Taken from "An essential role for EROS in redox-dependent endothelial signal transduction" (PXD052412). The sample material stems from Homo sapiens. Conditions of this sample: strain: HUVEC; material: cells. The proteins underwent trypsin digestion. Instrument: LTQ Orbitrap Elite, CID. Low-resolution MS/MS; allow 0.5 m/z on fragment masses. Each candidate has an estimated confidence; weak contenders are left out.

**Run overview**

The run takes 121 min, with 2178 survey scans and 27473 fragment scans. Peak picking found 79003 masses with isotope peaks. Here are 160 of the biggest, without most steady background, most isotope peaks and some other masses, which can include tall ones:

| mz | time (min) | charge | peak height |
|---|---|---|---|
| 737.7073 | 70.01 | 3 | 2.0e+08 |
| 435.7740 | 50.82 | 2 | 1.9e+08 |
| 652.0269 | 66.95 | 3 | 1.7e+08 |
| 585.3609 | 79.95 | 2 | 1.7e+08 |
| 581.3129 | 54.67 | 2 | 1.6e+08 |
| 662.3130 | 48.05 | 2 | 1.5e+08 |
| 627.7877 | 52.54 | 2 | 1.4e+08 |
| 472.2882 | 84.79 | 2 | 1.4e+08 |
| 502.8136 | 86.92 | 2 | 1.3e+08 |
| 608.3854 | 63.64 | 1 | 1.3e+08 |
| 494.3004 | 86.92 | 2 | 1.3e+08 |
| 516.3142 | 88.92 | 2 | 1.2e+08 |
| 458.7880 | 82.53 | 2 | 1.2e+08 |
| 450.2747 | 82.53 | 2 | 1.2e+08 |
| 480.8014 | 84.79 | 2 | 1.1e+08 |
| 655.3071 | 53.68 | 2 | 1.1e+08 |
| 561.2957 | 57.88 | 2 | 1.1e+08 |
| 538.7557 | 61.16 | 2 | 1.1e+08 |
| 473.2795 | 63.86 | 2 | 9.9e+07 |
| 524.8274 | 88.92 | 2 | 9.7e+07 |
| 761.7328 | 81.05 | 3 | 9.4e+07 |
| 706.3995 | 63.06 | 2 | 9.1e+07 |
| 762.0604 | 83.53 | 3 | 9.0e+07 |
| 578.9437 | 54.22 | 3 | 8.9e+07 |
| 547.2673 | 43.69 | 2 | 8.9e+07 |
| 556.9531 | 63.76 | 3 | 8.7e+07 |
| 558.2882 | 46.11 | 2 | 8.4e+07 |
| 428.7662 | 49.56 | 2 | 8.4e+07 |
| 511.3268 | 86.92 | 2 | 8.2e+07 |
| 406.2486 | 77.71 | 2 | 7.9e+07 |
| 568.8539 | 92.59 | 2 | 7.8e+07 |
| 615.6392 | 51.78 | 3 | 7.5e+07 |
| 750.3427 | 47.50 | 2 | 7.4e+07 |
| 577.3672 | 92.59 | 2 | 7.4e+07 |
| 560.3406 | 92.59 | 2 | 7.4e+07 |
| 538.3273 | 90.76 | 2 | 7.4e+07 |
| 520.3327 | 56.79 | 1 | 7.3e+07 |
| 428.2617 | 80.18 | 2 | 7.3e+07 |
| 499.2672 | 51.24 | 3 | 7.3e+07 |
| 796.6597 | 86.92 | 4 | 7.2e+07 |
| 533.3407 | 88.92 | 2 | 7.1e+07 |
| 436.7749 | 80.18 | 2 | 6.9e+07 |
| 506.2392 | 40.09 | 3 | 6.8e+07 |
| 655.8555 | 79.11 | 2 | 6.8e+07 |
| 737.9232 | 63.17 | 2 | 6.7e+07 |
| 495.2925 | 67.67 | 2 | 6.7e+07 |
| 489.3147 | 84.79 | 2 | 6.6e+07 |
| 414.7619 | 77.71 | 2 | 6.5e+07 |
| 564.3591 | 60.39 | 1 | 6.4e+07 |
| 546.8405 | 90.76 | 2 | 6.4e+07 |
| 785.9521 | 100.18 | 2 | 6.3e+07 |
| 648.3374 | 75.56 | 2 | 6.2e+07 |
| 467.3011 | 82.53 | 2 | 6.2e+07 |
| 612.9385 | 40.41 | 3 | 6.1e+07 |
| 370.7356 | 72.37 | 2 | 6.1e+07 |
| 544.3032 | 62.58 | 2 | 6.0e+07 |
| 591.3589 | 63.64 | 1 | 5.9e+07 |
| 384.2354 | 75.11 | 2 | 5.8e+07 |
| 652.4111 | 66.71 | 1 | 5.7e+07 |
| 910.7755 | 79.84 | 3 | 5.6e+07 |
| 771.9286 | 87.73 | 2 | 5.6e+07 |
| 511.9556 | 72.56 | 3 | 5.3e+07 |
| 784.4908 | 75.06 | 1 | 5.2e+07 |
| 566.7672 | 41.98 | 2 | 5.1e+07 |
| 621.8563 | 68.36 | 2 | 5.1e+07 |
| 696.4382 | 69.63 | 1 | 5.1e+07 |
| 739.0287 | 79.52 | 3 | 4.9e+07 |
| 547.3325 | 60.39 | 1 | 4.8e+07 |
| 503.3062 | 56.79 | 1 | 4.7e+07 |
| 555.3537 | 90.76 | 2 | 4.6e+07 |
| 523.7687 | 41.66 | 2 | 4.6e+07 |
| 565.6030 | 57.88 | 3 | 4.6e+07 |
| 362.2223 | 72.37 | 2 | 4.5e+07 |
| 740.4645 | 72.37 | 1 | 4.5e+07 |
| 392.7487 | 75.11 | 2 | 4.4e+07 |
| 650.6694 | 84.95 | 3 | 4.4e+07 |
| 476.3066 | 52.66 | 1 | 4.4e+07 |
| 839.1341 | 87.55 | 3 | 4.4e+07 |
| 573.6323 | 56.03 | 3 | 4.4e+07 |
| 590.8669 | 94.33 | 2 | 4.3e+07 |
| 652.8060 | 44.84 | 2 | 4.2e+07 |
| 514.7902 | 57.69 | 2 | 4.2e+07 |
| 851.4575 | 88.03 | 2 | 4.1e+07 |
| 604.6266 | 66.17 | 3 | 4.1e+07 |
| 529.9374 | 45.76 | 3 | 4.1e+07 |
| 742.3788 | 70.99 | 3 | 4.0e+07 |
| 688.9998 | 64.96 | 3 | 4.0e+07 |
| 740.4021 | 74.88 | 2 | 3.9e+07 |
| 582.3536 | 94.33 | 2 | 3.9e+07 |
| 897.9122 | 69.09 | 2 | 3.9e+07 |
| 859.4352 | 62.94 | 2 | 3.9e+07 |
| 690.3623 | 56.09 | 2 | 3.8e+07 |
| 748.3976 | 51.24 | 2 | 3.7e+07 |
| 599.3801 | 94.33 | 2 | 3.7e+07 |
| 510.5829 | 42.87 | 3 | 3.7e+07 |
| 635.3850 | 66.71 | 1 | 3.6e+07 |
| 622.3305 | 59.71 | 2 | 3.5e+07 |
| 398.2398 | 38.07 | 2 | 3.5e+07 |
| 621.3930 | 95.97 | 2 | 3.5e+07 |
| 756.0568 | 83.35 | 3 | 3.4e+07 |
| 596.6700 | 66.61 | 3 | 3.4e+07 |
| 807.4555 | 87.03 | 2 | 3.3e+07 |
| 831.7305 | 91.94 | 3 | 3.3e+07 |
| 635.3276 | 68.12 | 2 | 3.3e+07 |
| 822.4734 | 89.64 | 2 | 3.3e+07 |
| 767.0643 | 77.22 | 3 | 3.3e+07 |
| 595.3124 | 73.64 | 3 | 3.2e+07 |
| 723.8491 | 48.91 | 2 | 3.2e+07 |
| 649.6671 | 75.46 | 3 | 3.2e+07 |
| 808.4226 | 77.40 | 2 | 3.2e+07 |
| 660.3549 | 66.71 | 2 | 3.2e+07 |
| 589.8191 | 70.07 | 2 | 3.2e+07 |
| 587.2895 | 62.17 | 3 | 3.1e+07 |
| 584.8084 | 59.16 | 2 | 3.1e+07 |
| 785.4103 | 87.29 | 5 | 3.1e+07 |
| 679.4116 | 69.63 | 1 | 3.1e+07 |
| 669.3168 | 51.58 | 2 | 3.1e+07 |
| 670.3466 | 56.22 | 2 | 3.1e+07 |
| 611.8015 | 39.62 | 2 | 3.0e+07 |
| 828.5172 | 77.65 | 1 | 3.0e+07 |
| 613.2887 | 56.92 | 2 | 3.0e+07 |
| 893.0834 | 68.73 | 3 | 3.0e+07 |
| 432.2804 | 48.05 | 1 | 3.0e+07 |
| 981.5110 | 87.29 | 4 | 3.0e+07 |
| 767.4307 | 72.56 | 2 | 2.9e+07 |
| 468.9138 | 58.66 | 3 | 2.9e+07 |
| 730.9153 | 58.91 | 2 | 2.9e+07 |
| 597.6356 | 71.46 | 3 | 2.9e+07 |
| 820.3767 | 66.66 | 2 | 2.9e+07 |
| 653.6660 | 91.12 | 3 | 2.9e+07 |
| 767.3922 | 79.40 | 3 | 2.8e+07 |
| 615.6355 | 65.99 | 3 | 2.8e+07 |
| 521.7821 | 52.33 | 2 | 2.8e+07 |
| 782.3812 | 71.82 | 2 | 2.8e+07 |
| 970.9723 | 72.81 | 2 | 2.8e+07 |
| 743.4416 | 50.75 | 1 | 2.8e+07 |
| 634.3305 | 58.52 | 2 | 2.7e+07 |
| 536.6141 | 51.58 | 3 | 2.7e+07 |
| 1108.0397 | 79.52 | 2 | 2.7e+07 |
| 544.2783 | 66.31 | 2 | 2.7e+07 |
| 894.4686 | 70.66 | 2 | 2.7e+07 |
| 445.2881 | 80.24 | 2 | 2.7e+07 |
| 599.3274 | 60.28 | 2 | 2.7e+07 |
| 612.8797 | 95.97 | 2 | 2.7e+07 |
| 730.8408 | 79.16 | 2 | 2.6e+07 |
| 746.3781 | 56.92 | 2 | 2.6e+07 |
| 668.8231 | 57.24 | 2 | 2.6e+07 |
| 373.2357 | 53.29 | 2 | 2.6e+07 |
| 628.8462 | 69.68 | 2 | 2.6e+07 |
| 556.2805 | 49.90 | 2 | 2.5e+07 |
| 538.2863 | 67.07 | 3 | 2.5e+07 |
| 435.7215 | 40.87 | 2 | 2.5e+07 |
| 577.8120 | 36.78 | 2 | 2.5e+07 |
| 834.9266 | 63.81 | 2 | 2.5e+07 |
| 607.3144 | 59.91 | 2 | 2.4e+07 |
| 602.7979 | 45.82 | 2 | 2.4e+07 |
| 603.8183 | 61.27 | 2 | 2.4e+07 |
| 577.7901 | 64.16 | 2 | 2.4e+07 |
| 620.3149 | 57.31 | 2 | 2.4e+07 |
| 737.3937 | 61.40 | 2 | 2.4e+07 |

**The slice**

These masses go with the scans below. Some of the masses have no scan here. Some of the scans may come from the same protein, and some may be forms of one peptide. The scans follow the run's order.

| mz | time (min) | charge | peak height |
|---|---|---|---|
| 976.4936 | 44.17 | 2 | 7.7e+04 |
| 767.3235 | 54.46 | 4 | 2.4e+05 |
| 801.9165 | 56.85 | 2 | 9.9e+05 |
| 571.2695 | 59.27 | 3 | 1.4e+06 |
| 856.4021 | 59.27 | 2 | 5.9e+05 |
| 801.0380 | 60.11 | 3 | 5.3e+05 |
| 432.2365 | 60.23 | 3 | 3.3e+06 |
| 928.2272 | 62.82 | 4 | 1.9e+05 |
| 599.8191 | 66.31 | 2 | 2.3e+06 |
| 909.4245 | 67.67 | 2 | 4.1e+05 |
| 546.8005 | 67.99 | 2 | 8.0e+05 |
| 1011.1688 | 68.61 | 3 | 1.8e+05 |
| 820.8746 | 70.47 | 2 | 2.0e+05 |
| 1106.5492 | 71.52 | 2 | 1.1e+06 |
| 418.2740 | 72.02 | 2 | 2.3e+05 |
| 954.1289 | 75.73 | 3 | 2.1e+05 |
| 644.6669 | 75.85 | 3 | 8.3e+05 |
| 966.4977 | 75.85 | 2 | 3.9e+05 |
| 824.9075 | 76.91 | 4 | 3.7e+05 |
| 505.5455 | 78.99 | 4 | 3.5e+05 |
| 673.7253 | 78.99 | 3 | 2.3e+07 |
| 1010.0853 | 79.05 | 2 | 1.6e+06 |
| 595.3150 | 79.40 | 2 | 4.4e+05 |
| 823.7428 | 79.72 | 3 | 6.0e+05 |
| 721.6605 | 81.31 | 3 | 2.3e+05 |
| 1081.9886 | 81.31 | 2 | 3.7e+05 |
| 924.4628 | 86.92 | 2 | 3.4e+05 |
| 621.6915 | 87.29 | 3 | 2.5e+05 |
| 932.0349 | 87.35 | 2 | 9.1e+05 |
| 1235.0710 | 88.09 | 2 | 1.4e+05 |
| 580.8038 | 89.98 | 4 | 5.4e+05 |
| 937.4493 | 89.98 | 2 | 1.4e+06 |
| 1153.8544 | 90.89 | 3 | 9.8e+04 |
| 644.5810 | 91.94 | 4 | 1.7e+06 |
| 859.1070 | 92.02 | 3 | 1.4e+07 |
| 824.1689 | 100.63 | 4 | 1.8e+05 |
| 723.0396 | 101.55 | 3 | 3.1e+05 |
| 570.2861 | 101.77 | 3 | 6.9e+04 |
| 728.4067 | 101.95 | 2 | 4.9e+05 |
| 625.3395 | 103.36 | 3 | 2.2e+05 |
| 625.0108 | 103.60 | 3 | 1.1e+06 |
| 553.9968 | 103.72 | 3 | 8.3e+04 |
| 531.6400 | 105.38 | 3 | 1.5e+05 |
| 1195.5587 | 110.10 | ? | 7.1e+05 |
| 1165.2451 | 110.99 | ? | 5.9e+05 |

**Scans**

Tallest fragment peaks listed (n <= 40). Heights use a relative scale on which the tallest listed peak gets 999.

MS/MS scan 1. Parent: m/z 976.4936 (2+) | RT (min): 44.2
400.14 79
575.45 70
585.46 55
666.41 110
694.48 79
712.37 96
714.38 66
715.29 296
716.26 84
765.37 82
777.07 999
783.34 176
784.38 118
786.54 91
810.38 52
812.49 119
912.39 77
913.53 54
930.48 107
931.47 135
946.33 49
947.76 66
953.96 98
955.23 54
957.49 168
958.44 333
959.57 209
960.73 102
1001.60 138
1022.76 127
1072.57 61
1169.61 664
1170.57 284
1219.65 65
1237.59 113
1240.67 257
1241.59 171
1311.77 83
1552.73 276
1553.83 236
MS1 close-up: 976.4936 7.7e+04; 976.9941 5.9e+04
Peak identities: y7 715.29; y8 786.54; y10 930.48; y11 1001.60; y12 1072.57; y13 1169.61; y13^2+ 585.46; y14 1240.67; y15 1311.77; y18 1552.73; y18^2+ 777.07; y19^2+ 812.49; b5 400.14; b9 712.37; b10 783.34; b13 1022.76; b16 1237.59; y10-H2O 912.39; b9-H2O 694.48; b10-H2O 765.37; b16-H2O 1219.65; y7 iso1 716.26; y13 iso1 1170.57; y14 iso1 1241.59; y18 iso1 1553.83
Suggested sequence: AVSAAPGSAAPAAGSAPAAAEEK [0.90]
From: Large ribosomal subunit protein P2 (RPLP2, P05387)

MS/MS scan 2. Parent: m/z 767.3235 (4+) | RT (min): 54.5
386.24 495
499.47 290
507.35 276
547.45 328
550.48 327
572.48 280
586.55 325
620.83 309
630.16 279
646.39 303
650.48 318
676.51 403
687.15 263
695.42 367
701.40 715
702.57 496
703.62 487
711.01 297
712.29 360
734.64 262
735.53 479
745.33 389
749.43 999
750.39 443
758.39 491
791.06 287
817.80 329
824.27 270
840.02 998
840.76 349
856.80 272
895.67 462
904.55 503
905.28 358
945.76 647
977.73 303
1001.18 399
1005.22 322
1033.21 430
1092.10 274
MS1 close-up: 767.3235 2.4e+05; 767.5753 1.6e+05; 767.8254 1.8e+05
Peak identities: y9^2+ 547.45; y14^2+ 840.02; y15^2+ 904.55; b7^2+ 386.24; b9 1001.18; b11^2+ 630.16; b14^2+ 824.27
Suggested sequence: RSSTS[Phospho]GDTEEEEEEEVVPFSSDEQKR [0.20] / RSS[Phospho]TSGDTEEEEEEEVVPFSSDEQKR [0.20] / RS[Phospho]STSGDTEEEEEEEVVPFSSDEQKR [0.20] / RSST[Phospho]SGDTEEEEEEEVVPFSSDEQKR [0.05]
From: Zinc finger protein 185 (ZNF185, O15231), if the peptide is right

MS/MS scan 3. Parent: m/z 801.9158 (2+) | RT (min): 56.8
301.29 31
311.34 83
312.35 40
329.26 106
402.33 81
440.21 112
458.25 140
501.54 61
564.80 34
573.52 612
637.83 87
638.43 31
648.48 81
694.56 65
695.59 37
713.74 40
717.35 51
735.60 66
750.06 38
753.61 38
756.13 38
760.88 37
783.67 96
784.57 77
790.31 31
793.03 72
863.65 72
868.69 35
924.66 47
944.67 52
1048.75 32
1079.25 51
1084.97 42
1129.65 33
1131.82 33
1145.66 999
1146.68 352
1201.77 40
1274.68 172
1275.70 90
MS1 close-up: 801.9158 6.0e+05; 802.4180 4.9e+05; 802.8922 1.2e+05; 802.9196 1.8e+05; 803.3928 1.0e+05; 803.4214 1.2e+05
Peak identities: y3 402.33; y4 501.54; y5 648.48; y6 735.60; y7 863.65; y9 1048.75; y10 1145.66; y10^2+ 573.52; y11 1274.68; y11^2+ 637.83; y12^2+ 694.56; b3 329.26; b4 458.25; b11 1201.77; b3-H2O 311.34; b4-H2O 440.21; a3 301.29; precursor-H2O^2+ 793.03; y10 iso1 1146.68; y11 iso1 1275.70
Suggested sequence: NTIEPGQQSFVQVR [0.99]
From: Endoglin (ENG, P17813)

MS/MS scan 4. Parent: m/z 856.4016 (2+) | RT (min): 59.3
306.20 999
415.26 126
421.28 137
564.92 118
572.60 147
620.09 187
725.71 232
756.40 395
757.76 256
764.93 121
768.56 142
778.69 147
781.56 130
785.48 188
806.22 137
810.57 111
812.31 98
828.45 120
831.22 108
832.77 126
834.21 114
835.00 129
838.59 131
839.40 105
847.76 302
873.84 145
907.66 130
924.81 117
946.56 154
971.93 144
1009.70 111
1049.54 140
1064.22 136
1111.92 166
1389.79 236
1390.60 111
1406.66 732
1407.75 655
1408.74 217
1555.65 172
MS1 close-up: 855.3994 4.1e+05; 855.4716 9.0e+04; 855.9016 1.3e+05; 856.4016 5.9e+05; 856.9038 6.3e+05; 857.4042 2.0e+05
Peak identities: y2 306.20; y3 421.28; y12 1555.65; y12^2+ 778.69; b3 415.26; b6 785.48; b8 1049.54; b11 1406.66; precursor-H2O^2+ 847.76; b11 iso1 1407.75
Suggested sequence: REEELQYTLEDMR [0.99]
From: Multimerin-2 (MMRN2, Q9H8L6)

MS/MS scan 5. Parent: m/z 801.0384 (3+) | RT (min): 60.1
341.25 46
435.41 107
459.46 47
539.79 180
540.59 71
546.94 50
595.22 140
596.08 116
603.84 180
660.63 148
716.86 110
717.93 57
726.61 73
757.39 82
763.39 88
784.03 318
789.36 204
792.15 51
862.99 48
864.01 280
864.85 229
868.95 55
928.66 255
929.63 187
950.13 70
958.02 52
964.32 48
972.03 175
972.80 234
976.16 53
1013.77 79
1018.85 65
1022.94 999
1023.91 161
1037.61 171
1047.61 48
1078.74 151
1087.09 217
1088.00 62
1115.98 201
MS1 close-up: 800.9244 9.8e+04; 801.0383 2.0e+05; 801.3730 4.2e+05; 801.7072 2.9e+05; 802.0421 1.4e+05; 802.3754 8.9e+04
Peak identities: y9 1087.09; y17^2+ 1022.94; y18^2+ 1078.74; b8 or y8 972.03; y9 iso1 1088.00
Suggested sequence: DELEKNENLNDDKLDEENPK [0.90]
From: AT-rich interactive domain-containing protein 4A (ARID4A, P29374)

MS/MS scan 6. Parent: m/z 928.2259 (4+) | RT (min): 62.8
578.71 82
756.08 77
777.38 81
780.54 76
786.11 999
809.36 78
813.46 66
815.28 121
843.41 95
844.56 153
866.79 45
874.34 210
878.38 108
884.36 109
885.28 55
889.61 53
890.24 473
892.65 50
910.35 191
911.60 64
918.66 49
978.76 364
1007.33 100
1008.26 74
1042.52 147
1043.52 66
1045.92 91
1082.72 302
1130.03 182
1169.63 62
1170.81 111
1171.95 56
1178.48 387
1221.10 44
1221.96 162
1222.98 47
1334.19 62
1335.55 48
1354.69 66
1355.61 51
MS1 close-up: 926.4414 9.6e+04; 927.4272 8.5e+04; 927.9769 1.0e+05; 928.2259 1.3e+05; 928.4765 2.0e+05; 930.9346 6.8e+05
Peak identities: y17^2+ 910.35; y20^2+ 1045.92; y22^2+ 1130.03; y23^2+ 1178.48; y23^3+ 786.11; y24^2+ 1221.96; y24^3+ 815.28; y26^3+ 890.24; y29^3+ 978.76; y32^3+ 1082.72; b8 777.38; b9 874.34; b11 1042.52; b14 1354.69; b19^2+ 889.61; y23-H2O^2+ 1169.63; b11 iso1 1043.52; b14 iso1 1355.61
Suggested sequence: AQPPAPQSPPAPQSPPAGTLSGLSQTHPSQQ[Deamidated]HVGLSR [0.15] / AQPPAPQSPPAPQSPPAGTLSGLSQTHPSQ[Deamidated]QHVGLSR [0.10] / AQPPAPQSPPAPQSPPAGTLSGLSQ[Deamidated]THPSQQHVGLSR [0.10]
From: Latent-transforming growth factor beta-binding protein 2 (LTBP2, Q14767), if the peptide is right

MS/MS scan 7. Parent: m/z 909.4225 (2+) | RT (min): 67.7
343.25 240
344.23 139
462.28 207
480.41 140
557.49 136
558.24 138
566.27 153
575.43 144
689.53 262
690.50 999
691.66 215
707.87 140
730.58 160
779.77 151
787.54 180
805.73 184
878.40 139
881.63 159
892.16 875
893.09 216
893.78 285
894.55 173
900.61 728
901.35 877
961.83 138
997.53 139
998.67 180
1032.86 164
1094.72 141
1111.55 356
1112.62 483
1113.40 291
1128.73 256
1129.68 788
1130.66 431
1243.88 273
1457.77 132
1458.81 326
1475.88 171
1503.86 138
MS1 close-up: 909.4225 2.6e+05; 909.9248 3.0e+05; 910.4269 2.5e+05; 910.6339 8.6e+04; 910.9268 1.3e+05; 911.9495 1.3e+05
Peak identities: y3 343.25; y4 480.41; y6 690.50; y9 1032.86; y10 1129.68; y11 1243.88; y13 1503.86; b4 575.43; b5 689.53; b9 1128.73; b12 1475.88; b4-H2O 557.49; b4-NH3 558.24; b8-NH3 997.53; b9-NH3 1111.55; b12-H2O 1457.77; b12-NH3 1458.81; y6 iso1 691.66; y10 iso1 1130.66
Suggested sequence: QWMENPNNNPIHPNL [0.99]
From: Aminopeptidase N (ANPEP, P15144)

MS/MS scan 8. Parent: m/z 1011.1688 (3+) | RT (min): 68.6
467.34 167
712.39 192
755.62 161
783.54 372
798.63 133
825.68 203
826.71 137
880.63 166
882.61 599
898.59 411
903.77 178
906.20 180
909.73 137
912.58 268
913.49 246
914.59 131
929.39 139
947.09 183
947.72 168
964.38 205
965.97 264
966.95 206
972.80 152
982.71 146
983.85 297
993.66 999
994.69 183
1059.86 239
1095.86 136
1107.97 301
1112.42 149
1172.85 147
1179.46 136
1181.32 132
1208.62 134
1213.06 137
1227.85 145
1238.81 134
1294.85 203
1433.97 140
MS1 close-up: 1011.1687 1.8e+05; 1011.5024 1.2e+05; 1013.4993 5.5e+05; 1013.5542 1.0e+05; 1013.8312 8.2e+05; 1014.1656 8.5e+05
Peak identities: y10 912.58; y21^2+ 903.77; y22^2+ 947.09; y23^2+ 982.71; b23-H2O^2+ 993.66; y25^2+ or b24^2+ 1059.86
Suggested sequence: RAESPGAPFPGASGPGPGPGAGMDGPGASAVVVR via the M+1 peak [0.60]
From: SH3 and multiple ankyrin repeat domains protein 3 (SHANK3, Q9BYB0), if the peptide is right

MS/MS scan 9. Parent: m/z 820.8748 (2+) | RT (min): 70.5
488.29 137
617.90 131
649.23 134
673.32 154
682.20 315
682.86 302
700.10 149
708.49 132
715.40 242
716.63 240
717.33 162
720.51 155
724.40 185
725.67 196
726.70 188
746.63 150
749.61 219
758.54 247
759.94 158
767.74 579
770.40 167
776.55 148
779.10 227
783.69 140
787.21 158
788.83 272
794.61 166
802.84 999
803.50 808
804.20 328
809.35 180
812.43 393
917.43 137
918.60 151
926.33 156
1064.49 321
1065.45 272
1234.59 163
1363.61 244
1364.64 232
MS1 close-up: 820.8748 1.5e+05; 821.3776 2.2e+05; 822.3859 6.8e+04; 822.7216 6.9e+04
Peak identities: y7 724.40; y9 926.33; y14^2+ 770.40; b6 715.40; b8 917.43; b9 1064.49; b11 1234.59; b11^2+ 617.90; b12 1363.61; b12^2+ 682.20; b14^2+ 776.55; b9 iso1 1065.45; b12 iso1 1364.64
Suggested sequence: TFSHELSDFGLESTA [0.99]
From: Protein disulfide-isomerase A3 (PDIA3, P30101)

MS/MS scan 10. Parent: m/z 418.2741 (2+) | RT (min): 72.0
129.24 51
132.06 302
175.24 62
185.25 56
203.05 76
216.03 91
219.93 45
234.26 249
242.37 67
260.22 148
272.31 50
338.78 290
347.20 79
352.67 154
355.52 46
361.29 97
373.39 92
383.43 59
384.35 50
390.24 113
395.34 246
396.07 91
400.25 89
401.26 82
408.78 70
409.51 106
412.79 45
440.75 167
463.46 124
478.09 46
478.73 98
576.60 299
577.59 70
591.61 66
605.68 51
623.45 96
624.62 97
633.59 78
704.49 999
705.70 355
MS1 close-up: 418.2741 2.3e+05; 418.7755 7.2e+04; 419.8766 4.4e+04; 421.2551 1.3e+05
Peak identities: y1 132.06; y2 203.05; y3 260.22; y4 373.39; y6 623.45; b4 463.46; b5 576.60; b6 633.59; b7 704.49; precursor-H2O^2+ 409.51; b5 iso1 577.59
Suggested sequence: LVHIIGAL [0.99]
From: Transmembrane protein 43 (TMEM43, Q9BTV4)

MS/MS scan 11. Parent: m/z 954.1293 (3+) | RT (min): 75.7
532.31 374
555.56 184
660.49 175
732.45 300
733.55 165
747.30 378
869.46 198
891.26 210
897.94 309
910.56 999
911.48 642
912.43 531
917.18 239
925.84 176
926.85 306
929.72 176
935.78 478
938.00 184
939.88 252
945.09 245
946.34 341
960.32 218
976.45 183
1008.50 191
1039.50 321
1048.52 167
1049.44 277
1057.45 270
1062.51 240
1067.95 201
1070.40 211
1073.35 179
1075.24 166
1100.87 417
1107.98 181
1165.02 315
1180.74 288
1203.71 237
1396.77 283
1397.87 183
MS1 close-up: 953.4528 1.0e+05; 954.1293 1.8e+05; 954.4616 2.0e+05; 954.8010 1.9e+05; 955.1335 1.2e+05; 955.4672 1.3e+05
Peak identities: y4 532.31; y5 660.49; y6 747.30; y7 910.56; y12^2+ 732.45; y15^2+ 935.78; y17^2+ 1039.50; y20^2+ 1203.71; b16^2+ 926.85; b17^2+ 976.45; b18^2+ 1057.45; b19^2+ 1100.87; b20^2+ 1165.02; b18-H2O^2+ 1048.52; y7 iso1 911.48
Suggested sequence: NLNIINTHAYN[Deamidated]QPEDLVYSQPEMR [0.50] / NLNIINTHAYNQ[Deamidated]PEDLVYSQPEMR [0.15] / NLNIINTHAYNQPEDLVYSQPEMR via the M+1 peak [0.15]
From: Tyrosine-protein phosphatase non-receptor type 14 (PTPN14, Q15678), if the peptide is right

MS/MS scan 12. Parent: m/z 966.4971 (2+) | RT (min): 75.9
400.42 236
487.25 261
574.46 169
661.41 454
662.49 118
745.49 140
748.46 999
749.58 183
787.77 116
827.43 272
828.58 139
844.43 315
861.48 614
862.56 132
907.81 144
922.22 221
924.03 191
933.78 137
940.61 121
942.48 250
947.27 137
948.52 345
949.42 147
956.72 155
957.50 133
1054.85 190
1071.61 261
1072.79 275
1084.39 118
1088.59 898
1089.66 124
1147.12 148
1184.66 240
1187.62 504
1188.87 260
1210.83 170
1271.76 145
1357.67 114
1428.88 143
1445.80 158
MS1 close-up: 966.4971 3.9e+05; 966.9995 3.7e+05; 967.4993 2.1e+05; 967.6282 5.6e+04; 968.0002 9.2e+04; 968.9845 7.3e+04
Peak identities: y3 400.42; y4 487.25; y5 574.46; y6 661.41; y7 748.46; y8 861.48; y10 1088.59; y11 1187.62; y13 1357.67; b7 745.49; b8 844.43; b10 1071.61; b11 1184.66; b12 1271.76; b14 1445.80; b8-NH3 827.43; y6 iso1 662.49; y7 iso1 749.58; b8-NH3 iso1 828.58; y8 iso1 862.56; y10 iso1 1089.66
Suggested sequence: MISNEAVVNILSSSSPQR [0.99]
From: Endoglin (ENG, P17813)

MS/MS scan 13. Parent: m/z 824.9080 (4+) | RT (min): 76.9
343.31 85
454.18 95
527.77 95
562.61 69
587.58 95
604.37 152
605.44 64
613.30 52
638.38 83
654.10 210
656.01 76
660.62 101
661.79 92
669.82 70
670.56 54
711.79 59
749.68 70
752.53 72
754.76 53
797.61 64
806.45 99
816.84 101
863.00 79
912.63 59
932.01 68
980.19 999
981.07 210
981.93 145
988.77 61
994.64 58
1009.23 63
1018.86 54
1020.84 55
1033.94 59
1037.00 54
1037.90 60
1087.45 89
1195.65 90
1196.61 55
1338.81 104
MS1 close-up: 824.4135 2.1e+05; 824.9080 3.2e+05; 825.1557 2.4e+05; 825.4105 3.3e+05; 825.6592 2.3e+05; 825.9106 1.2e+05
Peak identities: y3 343.31; y10 994.64; y19^2+ 980.19; y19^3+ 654.10; y21^2+ 1087.45; b12^2+ 613.30; b13 1338.81; b13^2+ 669.82; b20^2+ 1033.94; b23^2+ 1195.65; b12-H2O^2+ 604.37
Suggested sequence: FPVPHN[Deamidated]GSSEATLPAQMSTLHVSPPPSADPAR [0.55]
From: PDZ and LIM domain protein 4 (PDLIM4, P50479), if the peptide is right

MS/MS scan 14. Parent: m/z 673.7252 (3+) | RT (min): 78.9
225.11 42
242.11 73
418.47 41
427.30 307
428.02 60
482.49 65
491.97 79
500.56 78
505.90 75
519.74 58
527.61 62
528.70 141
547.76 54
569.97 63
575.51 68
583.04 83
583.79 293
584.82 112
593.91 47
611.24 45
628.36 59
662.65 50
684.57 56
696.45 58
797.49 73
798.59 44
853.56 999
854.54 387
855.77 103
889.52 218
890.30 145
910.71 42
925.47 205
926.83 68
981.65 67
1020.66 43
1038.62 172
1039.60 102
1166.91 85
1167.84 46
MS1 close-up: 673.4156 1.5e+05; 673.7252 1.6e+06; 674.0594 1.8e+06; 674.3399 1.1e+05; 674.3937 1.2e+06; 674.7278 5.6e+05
Peak identities: y4 500.56; y5 628.36; y7 853.56; y7^2+ 427.30; y8 981.65; y9^2+ 547.76; y11^2+ 662.65; y15^2+ 889.52; b2 242.11; b7 797.49; b8 925.47; b9 1038.62; b9^2+ 519.74; b10 1166.91; b10^2+ 583.79; b2-NH3 225.11; b9-H2O 1020.66; b7 iso1 798.59; y7 iso1 854.54; b9 iso1 1039.60; b10 iso1 1167.84
Suggested sequence: LKPEDITQIQPQQLVLR [0.99]
From: Integrin beta-1 (ITGB1, P05556)

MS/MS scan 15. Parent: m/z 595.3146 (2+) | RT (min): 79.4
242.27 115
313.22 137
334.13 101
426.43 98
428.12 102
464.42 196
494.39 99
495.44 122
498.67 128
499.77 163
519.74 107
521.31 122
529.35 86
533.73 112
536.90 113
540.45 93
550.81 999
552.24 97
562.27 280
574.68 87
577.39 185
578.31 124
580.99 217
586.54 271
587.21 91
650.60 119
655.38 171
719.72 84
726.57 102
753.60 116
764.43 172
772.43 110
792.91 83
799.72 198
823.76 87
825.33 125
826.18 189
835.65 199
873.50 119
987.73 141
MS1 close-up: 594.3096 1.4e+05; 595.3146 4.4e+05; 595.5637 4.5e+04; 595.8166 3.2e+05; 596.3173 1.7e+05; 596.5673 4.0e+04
Peak identities: y4 464.42; y7 764.43; b3 313.22; b4 426.43; b5 540.45; b6 655.38; b7 726.57; b8 873.50; y10-H2O^2+ or b10^2+ 550.81; precursor-H2O^2+ 586.54
Suggested sequence: AQIINDAFNLA [0.99]
From: Aminopeptidase N (ANPEP, P15144)

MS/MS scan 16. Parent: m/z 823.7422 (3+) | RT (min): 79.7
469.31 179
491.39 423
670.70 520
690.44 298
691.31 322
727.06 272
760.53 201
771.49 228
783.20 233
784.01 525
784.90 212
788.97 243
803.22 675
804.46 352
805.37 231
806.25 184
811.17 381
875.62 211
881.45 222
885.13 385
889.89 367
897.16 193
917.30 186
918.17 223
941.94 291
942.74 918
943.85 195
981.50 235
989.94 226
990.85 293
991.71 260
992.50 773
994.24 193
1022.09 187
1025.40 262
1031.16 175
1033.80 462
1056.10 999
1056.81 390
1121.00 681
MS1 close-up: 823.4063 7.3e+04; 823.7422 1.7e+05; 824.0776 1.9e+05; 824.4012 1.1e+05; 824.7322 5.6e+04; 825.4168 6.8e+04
Peak identities: y5 491.39; y7 691.31; y13^2+ 670.70; y17^2+ 885.13; y18^2+ 942.74; y21^2+ 1056.10; y22^2+ 1121.00; b18^2+ 889.89; b20^2+ 989.94; b21^2+ 1033.80; b6-H2O 469.31; y15^2+ or b16^2+ 784.01
Suggested sequence: GTAEGAVDAMLLHGQDVITVSN[Deamidated]GGR [0.90]
From: ER membrane protein complex subunit 1 (EMC1, Q8N766)

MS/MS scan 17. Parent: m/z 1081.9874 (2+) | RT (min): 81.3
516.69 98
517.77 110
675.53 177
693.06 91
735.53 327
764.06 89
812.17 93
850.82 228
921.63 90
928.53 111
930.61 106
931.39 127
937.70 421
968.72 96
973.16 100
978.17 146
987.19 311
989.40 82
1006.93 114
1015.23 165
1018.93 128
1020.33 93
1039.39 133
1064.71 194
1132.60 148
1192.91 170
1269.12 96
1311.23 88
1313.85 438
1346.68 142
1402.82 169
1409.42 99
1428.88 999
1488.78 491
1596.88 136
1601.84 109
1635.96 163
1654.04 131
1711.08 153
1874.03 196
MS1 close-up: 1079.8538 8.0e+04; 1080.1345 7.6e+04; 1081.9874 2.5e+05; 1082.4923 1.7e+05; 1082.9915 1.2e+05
Peak identities: y8 735.53; y9 850.82; y15 1488.78; y16 1601.84; b5 675.53; b11 1313.85; b12 1428.88; b14 1596.88; b15 1654.04; b16 1711.08; b17 1874.03; b17^2+ 937.70; b18^2+ 987.19; b15-H2O 1635.96; b8 or b19-H2O^2+ 1006.93
Suggested sequence: FWEVISDEHGIDPAGGYVGD [0.99]
From: Tubulin beta-6 chain (TUBB6, Q9BUF5)

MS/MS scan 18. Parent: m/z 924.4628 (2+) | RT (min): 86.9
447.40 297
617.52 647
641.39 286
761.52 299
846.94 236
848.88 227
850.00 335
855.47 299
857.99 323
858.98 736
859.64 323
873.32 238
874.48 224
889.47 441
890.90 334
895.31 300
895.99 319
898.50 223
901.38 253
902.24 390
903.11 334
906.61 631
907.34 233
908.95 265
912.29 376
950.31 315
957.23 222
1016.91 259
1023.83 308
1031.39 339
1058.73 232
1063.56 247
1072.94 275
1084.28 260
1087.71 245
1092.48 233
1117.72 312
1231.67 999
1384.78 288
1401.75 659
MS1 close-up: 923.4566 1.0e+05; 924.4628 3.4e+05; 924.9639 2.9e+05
Peak identities: y7 761.52; y10 1117.72; y12 1231.67; y14 1401.75; b4 447.40; b6 617.52; b9 859.64; b11 1087.71; y14-NH3 1384.78
Suggested sequence: FSLVGIGGQDLNDGNQTL [0.85]
From: Plastin-3 (PLS3, P13797)

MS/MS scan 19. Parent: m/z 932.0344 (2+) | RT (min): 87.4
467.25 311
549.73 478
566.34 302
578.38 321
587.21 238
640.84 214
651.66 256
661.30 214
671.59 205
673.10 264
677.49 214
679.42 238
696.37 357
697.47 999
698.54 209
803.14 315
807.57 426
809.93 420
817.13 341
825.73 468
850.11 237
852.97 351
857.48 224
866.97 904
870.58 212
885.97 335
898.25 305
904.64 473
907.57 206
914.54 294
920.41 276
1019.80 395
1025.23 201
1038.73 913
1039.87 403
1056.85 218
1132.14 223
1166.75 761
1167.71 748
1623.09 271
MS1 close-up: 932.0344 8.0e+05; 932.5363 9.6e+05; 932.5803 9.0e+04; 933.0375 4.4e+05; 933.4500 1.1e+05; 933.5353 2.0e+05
Compared with scan 14, the neutral mass is about 156.10 Da lighter. Shared peaks include that scan's b9 and b10. Moved by the same mass: that scan's y7 to 697.47 (y6 here), y8 to 825.73 (y7 here).
Peak identities: y6 697.47; y7 825.73; y10 1167.71; b6 696.37; b9 1038.73; b10 1166.75; b14^2+ 817.13; y7-H2O 807.57; b5-NH3 566.34; b8-H2O 907.57; b6-NH3 or y6-H2O 679.42; y6 iso1 698.54; b9 iso1 1039.87
Suggested sequence: LKPEDITQIQPQQLVL [0.90]
From: Integrin beta-1 (ITGB1, P05556)

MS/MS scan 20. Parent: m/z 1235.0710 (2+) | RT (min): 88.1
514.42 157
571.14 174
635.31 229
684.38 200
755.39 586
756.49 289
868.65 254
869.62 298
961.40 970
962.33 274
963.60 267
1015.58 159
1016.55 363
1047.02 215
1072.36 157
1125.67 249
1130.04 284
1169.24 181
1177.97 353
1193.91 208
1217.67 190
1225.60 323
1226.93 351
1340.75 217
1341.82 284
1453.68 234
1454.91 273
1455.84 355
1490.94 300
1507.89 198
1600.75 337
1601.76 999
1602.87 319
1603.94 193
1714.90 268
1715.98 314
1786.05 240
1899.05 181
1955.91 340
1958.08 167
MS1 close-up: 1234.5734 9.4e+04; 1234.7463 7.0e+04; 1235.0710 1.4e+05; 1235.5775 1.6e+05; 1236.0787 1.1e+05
Peak identities: y5 635.31; y9 1125.67; y11 1341.82; y12 1454.91; y13 1601.76; y14 1714.90; y15 1786.05; y16 1899.05; y17 1955.91; y18^2+ 1047.02; y20^2+ 1177.97; b4 514.42; b5 571.14; b6 684.38; b7 755.39; b8 868.65; b9 1015.58; b13 1507.89; b13-NH3 1490.94; b7 iso1 756.49; y13 iso1 1602.87; y14 iso1 1715.98
Suggested sequence: DNFHGLAIFLDTYPN[Deamidated]DETTER [0.80]
From: Vesicular integral-membrane protein VIP36 (LMAN2, Q12907), if the peptide is right

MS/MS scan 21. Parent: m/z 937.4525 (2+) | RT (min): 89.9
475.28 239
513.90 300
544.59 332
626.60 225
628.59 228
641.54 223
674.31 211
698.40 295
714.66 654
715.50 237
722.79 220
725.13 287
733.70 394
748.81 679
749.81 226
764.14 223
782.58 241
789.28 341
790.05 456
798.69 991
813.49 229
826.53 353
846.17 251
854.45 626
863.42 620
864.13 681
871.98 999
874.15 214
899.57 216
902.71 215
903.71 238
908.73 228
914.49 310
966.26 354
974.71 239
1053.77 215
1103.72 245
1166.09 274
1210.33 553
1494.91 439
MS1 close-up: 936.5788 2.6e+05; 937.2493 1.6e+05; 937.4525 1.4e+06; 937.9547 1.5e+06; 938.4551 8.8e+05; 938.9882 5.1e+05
Peak identities: y7 899.57; b6 714.66; b9 1103.72; b11^2+ 698.40; b12 1494.91; b13^2+ 798.69; b6 iso1 715.50
Suggested sequence: NKDQEVNFQEYVTFL [0.99]
From: Protein S100-A6 (S100A6, P06703)

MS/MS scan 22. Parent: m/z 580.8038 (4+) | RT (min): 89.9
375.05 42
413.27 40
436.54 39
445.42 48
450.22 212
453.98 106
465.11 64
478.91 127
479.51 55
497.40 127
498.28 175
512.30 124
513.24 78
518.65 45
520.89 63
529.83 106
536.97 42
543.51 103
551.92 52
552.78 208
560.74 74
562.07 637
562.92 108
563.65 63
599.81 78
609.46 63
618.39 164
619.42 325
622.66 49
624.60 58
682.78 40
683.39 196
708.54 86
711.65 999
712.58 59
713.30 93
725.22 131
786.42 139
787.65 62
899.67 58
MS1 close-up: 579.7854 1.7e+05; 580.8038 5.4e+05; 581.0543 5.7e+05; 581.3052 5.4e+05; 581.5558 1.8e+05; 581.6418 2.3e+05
Peak identities: y4 450.22; y10^2+ 560.74; y11^2+ 618.39; b10^2+ 543.51; b14^2+ 786.42; b13-H2O^2+ 713.30
Suggested sequence: DLTPNNIM[+15.9949]LGDKDKVTVSCLK [0.40]
From: Isoform 2 of Serine/threonine-protein kinase Nek10 (NEK10, Q6ZWH5-2), if the peptide is right

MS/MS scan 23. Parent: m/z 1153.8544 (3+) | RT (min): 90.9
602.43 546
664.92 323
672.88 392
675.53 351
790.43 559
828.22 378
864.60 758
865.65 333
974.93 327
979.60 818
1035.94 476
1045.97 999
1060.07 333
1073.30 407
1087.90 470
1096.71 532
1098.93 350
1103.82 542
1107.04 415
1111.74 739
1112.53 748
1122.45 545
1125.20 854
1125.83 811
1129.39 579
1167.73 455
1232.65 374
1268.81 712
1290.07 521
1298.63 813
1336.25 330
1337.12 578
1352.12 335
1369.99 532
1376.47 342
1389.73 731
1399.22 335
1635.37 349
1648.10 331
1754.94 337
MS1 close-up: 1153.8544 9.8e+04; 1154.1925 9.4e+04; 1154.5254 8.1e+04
Peak identities: y8 864.60; y9 979.60; y11 1167.73; y12 1268.81; y16 1754.94; y19^2+ 1035.94; y24^2+ 1336.25; b13 1389.73; y8 iso1 865.65
Suggested sequence: GADPFKGDPFQNDPFAEQQTTSTDPFGGDPFK via the M+1 peak [0.50] / GADPFKGDPFQNDPFAEQ[Deamidated]QTTSTDPFGGDPFK [0.15] / GADPFKGDPFQNDPFAEQQ[Deamidated]TTSTDPFGGDPFK [0.10] / GADPFKGDPFQN[Deamidated]DPFAEQQTTSTDPFGGDPFK [0.10]
From: Epidermal growth factor receptor substrate 15-like 1 (EPS15L1, Q9UBC2)

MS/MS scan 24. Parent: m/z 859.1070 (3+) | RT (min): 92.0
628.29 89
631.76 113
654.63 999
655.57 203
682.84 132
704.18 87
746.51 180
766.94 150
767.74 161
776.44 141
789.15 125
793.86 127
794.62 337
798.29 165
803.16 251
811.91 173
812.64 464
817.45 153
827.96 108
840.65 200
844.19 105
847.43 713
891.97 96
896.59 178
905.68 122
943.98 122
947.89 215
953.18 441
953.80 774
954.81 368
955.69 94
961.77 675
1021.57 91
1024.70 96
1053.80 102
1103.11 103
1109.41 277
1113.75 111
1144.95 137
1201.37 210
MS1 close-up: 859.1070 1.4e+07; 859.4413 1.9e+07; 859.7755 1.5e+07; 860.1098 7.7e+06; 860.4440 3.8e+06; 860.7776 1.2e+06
Peak identities: y6 654.63; y7 767.74; y8 896.59; y9 953.80; y10 1024.70; b14^2+ 776.44; b15^2+ 811.91; b16^2+ 840.65; b18^2+ 961.77; b21^2+ 1109.41; b22^2+ 1144.95; b23^2+ 1201.37; b15-H2O^2+ 803.16; y6 iso1 655.57; y9 iso1 954.81
Suggested sequence: TFSHELSDFGLESTAGEIPVVAIR [0.90]
From: Protein disulfide-isomerase A3 (PDIA3, P30101)

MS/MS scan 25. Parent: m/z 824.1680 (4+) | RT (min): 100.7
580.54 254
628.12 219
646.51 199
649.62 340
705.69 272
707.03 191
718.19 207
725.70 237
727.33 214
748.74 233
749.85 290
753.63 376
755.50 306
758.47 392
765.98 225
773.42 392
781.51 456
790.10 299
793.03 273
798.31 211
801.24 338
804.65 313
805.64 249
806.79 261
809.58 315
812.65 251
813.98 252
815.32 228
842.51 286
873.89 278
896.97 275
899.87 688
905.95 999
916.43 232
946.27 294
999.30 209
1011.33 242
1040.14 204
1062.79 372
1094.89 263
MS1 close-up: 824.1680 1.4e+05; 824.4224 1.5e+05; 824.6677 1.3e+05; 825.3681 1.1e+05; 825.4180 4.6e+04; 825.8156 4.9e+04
Peak identities: -
Suggested sequence: unidentified

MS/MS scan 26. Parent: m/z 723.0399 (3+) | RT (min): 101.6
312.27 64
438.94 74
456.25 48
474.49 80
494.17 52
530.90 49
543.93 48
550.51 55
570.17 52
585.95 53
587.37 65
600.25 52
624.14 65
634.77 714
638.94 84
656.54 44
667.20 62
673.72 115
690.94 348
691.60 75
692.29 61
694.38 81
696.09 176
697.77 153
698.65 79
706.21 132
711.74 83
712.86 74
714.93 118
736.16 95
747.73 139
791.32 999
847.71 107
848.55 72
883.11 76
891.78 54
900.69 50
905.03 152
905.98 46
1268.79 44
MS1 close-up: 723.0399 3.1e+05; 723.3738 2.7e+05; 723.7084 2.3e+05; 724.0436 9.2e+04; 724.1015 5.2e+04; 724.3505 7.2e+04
Peak identities: y2 312.27; y10^2+ 585.95; y11^2+ 634.77; y12^2+ 690.94; y13^2+ 747.73; y14^2+ 791.32; y15^2+ 847.71; y16^2+ 905.03; b4 474.49; b5 587.37; b8 900.69; b4-H2O 456.25; b6-H2O 656.54
Suggested sequence: NN[Deamidated]EDISIIPPLFTVSVDHR [0.25] / N[Deamidated]NEDISIIPPLFTVSVDHR [0.15]
From: Translocon-associated protein subunit delta (SSR4, P51571), if the peptide is right

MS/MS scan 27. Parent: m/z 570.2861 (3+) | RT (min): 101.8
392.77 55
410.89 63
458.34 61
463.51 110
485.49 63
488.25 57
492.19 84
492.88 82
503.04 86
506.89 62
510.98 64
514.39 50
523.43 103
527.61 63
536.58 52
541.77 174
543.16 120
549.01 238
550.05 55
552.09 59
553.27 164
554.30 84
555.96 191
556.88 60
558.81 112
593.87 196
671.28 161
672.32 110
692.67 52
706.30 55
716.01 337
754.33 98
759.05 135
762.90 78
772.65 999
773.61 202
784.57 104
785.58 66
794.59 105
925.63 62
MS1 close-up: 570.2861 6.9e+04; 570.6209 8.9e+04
Peak identities: y4 523.43; y6 794.59; y7 925.63; y7^2+ 463.51; y12^2+ 754.33; b6 671.28; b7 784.57; b7^2+ 392.77; b8^2+ 458.34; b10^2+ 593.87; b12^2+ 716.01; b13^2+ 772.65; b9-H2O^2+ 506.89; b7 iso1 785.58
Suggested sequence: MAPEEIIMDRPFLF [0.99]
From: Plasminogen activator inhibitor 1 (SERPINE1, P05121)

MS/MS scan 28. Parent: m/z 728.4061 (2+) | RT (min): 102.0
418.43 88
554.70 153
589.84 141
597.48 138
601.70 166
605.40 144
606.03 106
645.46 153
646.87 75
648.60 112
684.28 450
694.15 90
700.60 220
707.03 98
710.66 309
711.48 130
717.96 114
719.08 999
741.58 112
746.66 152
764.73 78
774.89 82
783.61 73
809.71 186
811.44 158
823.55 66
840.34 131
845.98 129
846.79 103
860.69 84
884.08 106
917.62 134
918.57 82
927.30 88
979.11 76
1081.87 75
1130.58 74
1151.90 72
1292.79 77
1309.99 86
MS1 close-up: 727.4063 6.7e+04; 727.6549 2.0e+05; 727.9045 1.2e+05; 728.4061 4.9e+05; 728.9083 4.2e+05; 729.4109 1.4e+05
Peak identities: y4 418.43; y6 645.46; y7 746.66; y11 1130.58; b6 597.48; b7 710.66; b8 811.44; b11 1151.90; b13 1309.99; b13-NH3 1292.79; a8 783.61; precursor-H2O^2+ 719.08; b7 iso1 711.48
Suggested sequence: EVPLSALTNILSAQ [0.98]
From: Plasminogen activator inhibitor 1 (SERPINE1, P05121)

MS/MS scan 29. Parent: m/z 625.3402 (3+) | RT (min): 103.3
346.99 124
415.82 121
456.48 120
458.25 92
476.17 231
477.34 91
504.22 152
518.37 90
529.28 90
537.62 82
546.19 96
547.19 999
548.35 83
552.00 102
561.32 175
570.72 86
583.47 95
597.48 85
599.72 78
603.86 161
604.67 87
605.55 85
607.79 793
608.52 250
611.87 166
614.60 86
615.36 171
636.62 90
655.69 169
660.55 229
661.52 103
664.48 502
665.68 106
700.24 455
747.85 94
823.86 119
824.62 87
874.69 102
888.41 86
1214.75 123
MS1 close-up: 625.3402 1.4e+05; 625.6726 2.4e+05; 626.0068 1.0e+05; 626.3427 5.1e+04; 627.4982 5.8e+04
Peak identities: y3 346.99; y4 476.17; y5 547.19; y11^2+ 614.60; b5 546.19; b11 1214.75; b11^2+ 607.79; b12^2+ 664.48; b13^2+ 700.24; y4-H2O 458.25; b11-NH3^2+ 599.72; y5-H2O or b5-NH3 529.28; y4 iso1 477.34; y5 iso1 548.35
Suggested sequence: FSPLTTNLINLLAEN[Deamidated]GR [0.40]
From: ATP synthase peripheral stalk subunit OSCP, mitochondrial (ATP5PO, P48047), if the peptide is right

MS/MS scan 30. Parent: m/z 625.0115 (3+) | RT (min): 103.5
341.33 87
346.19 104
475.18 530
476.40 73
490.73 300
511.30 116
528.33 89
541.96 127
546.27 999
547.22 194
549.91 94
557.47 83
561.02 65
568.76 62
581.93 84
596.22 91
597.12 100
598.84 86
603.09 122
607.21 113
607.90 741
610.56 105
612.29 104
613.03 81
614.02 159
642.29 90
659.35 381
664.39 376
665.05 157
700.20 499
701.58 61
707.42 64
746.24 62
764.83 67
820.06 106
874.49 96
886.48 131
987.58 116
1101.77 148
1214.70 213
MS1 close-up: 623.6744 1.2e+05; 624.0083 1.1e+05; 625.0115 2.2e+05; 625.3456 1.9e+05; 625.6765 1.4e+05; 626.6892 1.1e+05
Peak identities: y3 346.19; y4 475.18; y6 659.35; y8 886.48; y11^2+ 614.02; y15^2+ 820.06; b8 874.49; b9 987.58; b11 1214.70; b11^2+ 607.90; b13^2+ 700.20; b14^2+ 764.83; y6-NH3 642.29; b11-H2O^2+ 598.84; b5-H2O or y5-H2O 528.33; y5 or b5 546.27; y12^2+ or b12^2+ 664.39
Suggested sequence: FSPLTTNLINLLAENGR [0.99]
From: ATP synthase peripheral stalk subunit OSCP, mitochondrial (ATP5PO, P48047)

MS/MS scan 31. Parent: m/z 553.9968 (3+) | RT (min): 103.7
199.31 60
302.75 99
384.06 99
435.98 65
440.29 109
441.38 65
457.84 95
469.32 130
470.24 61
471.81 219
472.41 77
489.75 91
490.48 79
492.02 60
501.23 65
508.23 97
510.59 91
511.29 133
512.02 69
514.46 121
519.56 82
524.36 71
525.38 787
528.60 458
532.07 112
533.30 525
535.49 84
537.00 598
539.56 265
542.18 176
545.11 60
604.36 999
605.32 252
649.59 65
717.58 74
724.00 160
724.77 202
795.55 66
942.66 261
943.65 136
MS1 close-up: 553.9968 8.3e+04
Peak identities: y6 604.36; y6^2+ 302.75; y7 717.58; y9^2+ 489.75; y13^2+ 724.00; b7 795.55; b8 942.66; b8^2+ 471.81; b9^2+ 528.60; b9-H2O^2+ 519.56; y6 iso1 605.32; b8 iso1 943.65
Suggested sequence: LVLLELNFLPTTGTK via the M+1 peak [0.85]

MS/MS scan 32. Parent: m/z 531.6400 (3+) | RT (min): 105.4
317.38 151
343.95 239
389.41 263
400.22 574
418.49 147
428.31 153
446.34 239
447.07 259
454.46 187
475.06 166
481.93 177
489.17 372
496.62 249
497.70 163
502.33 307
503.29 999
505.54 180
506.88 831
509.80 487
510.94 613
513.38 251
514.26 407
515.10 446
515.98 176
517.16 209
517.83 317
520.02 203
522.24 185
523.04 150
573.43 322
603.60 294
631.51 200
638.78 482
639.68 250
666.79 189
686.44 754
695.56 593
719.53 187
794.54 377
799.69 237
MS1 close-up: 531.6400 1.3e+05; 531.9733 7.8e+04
Peak identities: y3 317.38; y6 631.51; y7 794.54; y8^2+ 454.46; y9^2+ 510.94; b5 502.33; b6 573.43; b7 686.44; b7^2+ 343.95; b8 799.69; b8^2+ 400.22; b9^2+ 481.93; b13^2+ 695.56; y12^2+ or b12^2+ 638.78
Suggested sequence: FLGALALIYNEALKG [0.99]
From: Protein S100-A6 (S100A6, P06703)

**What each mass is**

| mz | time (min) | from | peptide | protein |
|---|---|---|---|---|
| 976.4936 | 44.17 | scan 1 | AVSAAPGSAAPAAGSAPAAAEEK | RPLP2 |
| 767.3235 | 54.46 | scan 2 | RSSTS[Phospho]GDTEEEEEEEVVPFSSDEQKR (only a guess) | ZNF185, if the peptide is right |
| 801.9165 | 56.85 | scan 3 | NTIEPGQQSFVQVR | ENG |
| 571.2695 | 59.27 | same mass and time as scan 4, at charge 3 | REEELQYTLEDMR | MMRN2 |
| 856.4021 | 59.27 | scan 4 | REEELQYTLEDMR | MMRN2 |
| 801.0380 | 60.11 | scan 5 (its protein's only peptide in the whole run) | DELEKNENLNDDKLDEENPK | ARID4A (rests on one peptide) |
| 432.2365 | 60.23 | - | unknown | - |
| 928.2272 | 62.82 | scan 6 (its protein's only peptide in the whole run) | AQPPAPQSPPAPQSPPAGTLSGLSQTHPSQQ[Deamidated]HVGLSR (only a guess) | LTBP2, if the peptide is right (rests on one peptide) |
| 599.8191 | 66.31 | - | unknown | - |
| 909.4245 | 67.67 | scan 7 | QWMENPNNNPIHPNL | ANPEP |
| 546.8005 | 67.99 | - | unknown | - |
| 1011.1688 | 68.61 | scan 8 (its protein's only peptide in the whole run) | RAESPGAPFPGASGPGPGPGAGMDGPGASAVVVR via the M+1 peak (uncertain) | SHANK3, if the peptide is right (rests on one peptide) |
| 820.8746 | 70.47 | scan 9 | TFSHELSDFGLESTA | PDIA3 |
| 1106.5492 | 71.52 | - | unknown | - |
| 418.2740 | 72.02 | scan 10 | LVHIIGAL | TMEM43 |
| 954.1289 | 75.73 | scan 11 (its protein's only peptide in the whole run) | NLNIINTHAYN[Deamidated]QPEDLVYSQPEMR (only a guess) | PTPN14, if the peptide is right (rests on one peptide) |
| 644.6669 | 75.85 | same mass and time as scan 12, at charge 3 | MISNEAVVNILSSSSPQR | ENG |
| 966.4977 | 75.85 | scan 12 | MISNEAVVNILSSSSPQR | ENG |
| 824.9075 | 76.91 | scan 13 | FPVPHN[Deamidated]GSSEATLPAQMSTLHVSPPPSADPAR (uncertain) | PDLIM4, if the peptide is right |
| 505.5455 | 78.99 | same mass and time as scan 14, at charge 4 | LKPEDITQIQPQQLVLR | ITGB1 |
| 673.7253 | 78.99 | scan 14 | LKPEDITQIQPQQLVLR | ITGB1 |
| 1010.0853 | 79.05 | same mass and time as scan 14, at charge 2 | LKPEDITQIQPQQLVLR | ITGB1 |
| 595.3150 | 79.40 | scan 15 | AQIINDAFNLA | ANPEP |
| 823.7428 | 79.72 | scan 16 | GTAEGAVDAMLLHGQDVITVSN[Deamidated]GGR | EMC1 |
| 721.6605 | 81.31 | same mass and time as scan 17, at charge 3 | FWEVISDEHGIDPAGGYVGD | TUBB6 |
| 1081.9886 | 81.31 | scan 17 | FWEVISDEHGIDPAGGYVGD | TUBB6 |
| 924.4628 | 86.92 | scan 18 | FSLVGIGGQDLNDGNQTL | PLS3 |
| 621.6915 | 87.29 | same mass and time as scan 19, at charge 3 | LKPEDITQIQPQQLVL | ITGB1 |
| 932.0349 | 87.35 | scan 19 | LKPEDITQIQPQQLVL | ITGB1 |
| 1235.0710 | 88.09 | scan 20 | DNFHGLAIFLDTYPN[Deamidated]DETTER (uncertain) | LMAN2, if the peptide is right |
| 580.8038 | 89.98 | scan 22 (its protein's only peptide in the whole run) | DLTPNNIM[+15.9949]LGDKDKVTVSCLK (only a guess) | NEK10, if the peptide is right (rests on one peptide) |
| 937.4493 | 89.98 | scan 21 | NKDQEVNFQEYVTFL | S100A6 |
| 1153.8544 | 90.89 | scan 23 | GADPFKGDPFQNDPFAEQQTTSTDPFGGDPFK via the M+1 peak (modification uncertain) | EPS15L1 |
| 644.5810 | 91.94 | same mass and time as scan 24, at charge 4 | TFSHELSDFGLESTAGEIPVVAIR | PDIA3 |
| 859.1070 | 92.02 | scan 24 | TFSHELSDFGLESTAGEIPVVAIR | PDIA3 |
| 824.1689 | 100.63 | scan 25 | unknown | - |
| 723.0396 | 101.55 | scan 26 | NN[Deamidated]EDISIIPPLFTVSVDHR (only a guess) | SSR4, if the peptide is right |
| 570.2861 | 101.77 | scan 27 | MAPEEIIMDRPFLF | SERPINE1 |
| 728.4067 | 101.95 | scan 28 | EVPLSALTNILSAQ | SERPINE1 |
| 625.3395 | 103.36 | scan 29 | FSPLTTNLINLLAEN[Deamidated]GR (only a guess) | ATP5PO, if the peptide is right |
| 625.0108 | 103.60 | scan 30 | FSPLTTNLINLLAENGR | ATP5PO |
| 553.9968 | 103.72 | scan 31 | LVLLELNFLPTTGTK via the M+1 peak | - |
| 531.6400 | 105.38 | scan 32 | FLGALALIYNEALKG | S100A6 |
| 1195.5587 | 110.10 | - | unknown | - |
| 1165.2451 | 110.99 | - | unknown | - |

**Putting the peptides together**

- Scans 3 and 12: 2 peptides of Endoglin (ENG, P17813). These scans cover residues 420-437 and 465-478 of its 658 residues.
- Scans 7 and 15: 2 peptides of Aminopeptidase N (ANPEP, P15144). These scans cover residues 659-669 and 778-792 of its 967 residues.
- Scans 9 and 24: 2 peptides of Protein disulfide-isomerase A3 (PDIA3, P30101). These scans cover residues 306-329 of its 505 residues.
- Scans 14 and 19: 2 peptides of Integrin beta-1 (ITGB1, P05556). These scans cover residues 106-122 of its 798 residues.
- Scans 21 and 32: 2 peptides of Protein S100-A6 (S100A6, P06703). These scans cover residues 63-90 of its 90 residues.
- Scans 27 and 28: 2 peptides of Plasminogen activator inhibitor 1 (SERPINE1, P05121). These scans cover residues 267-280 and 370-383 of its 402 residues.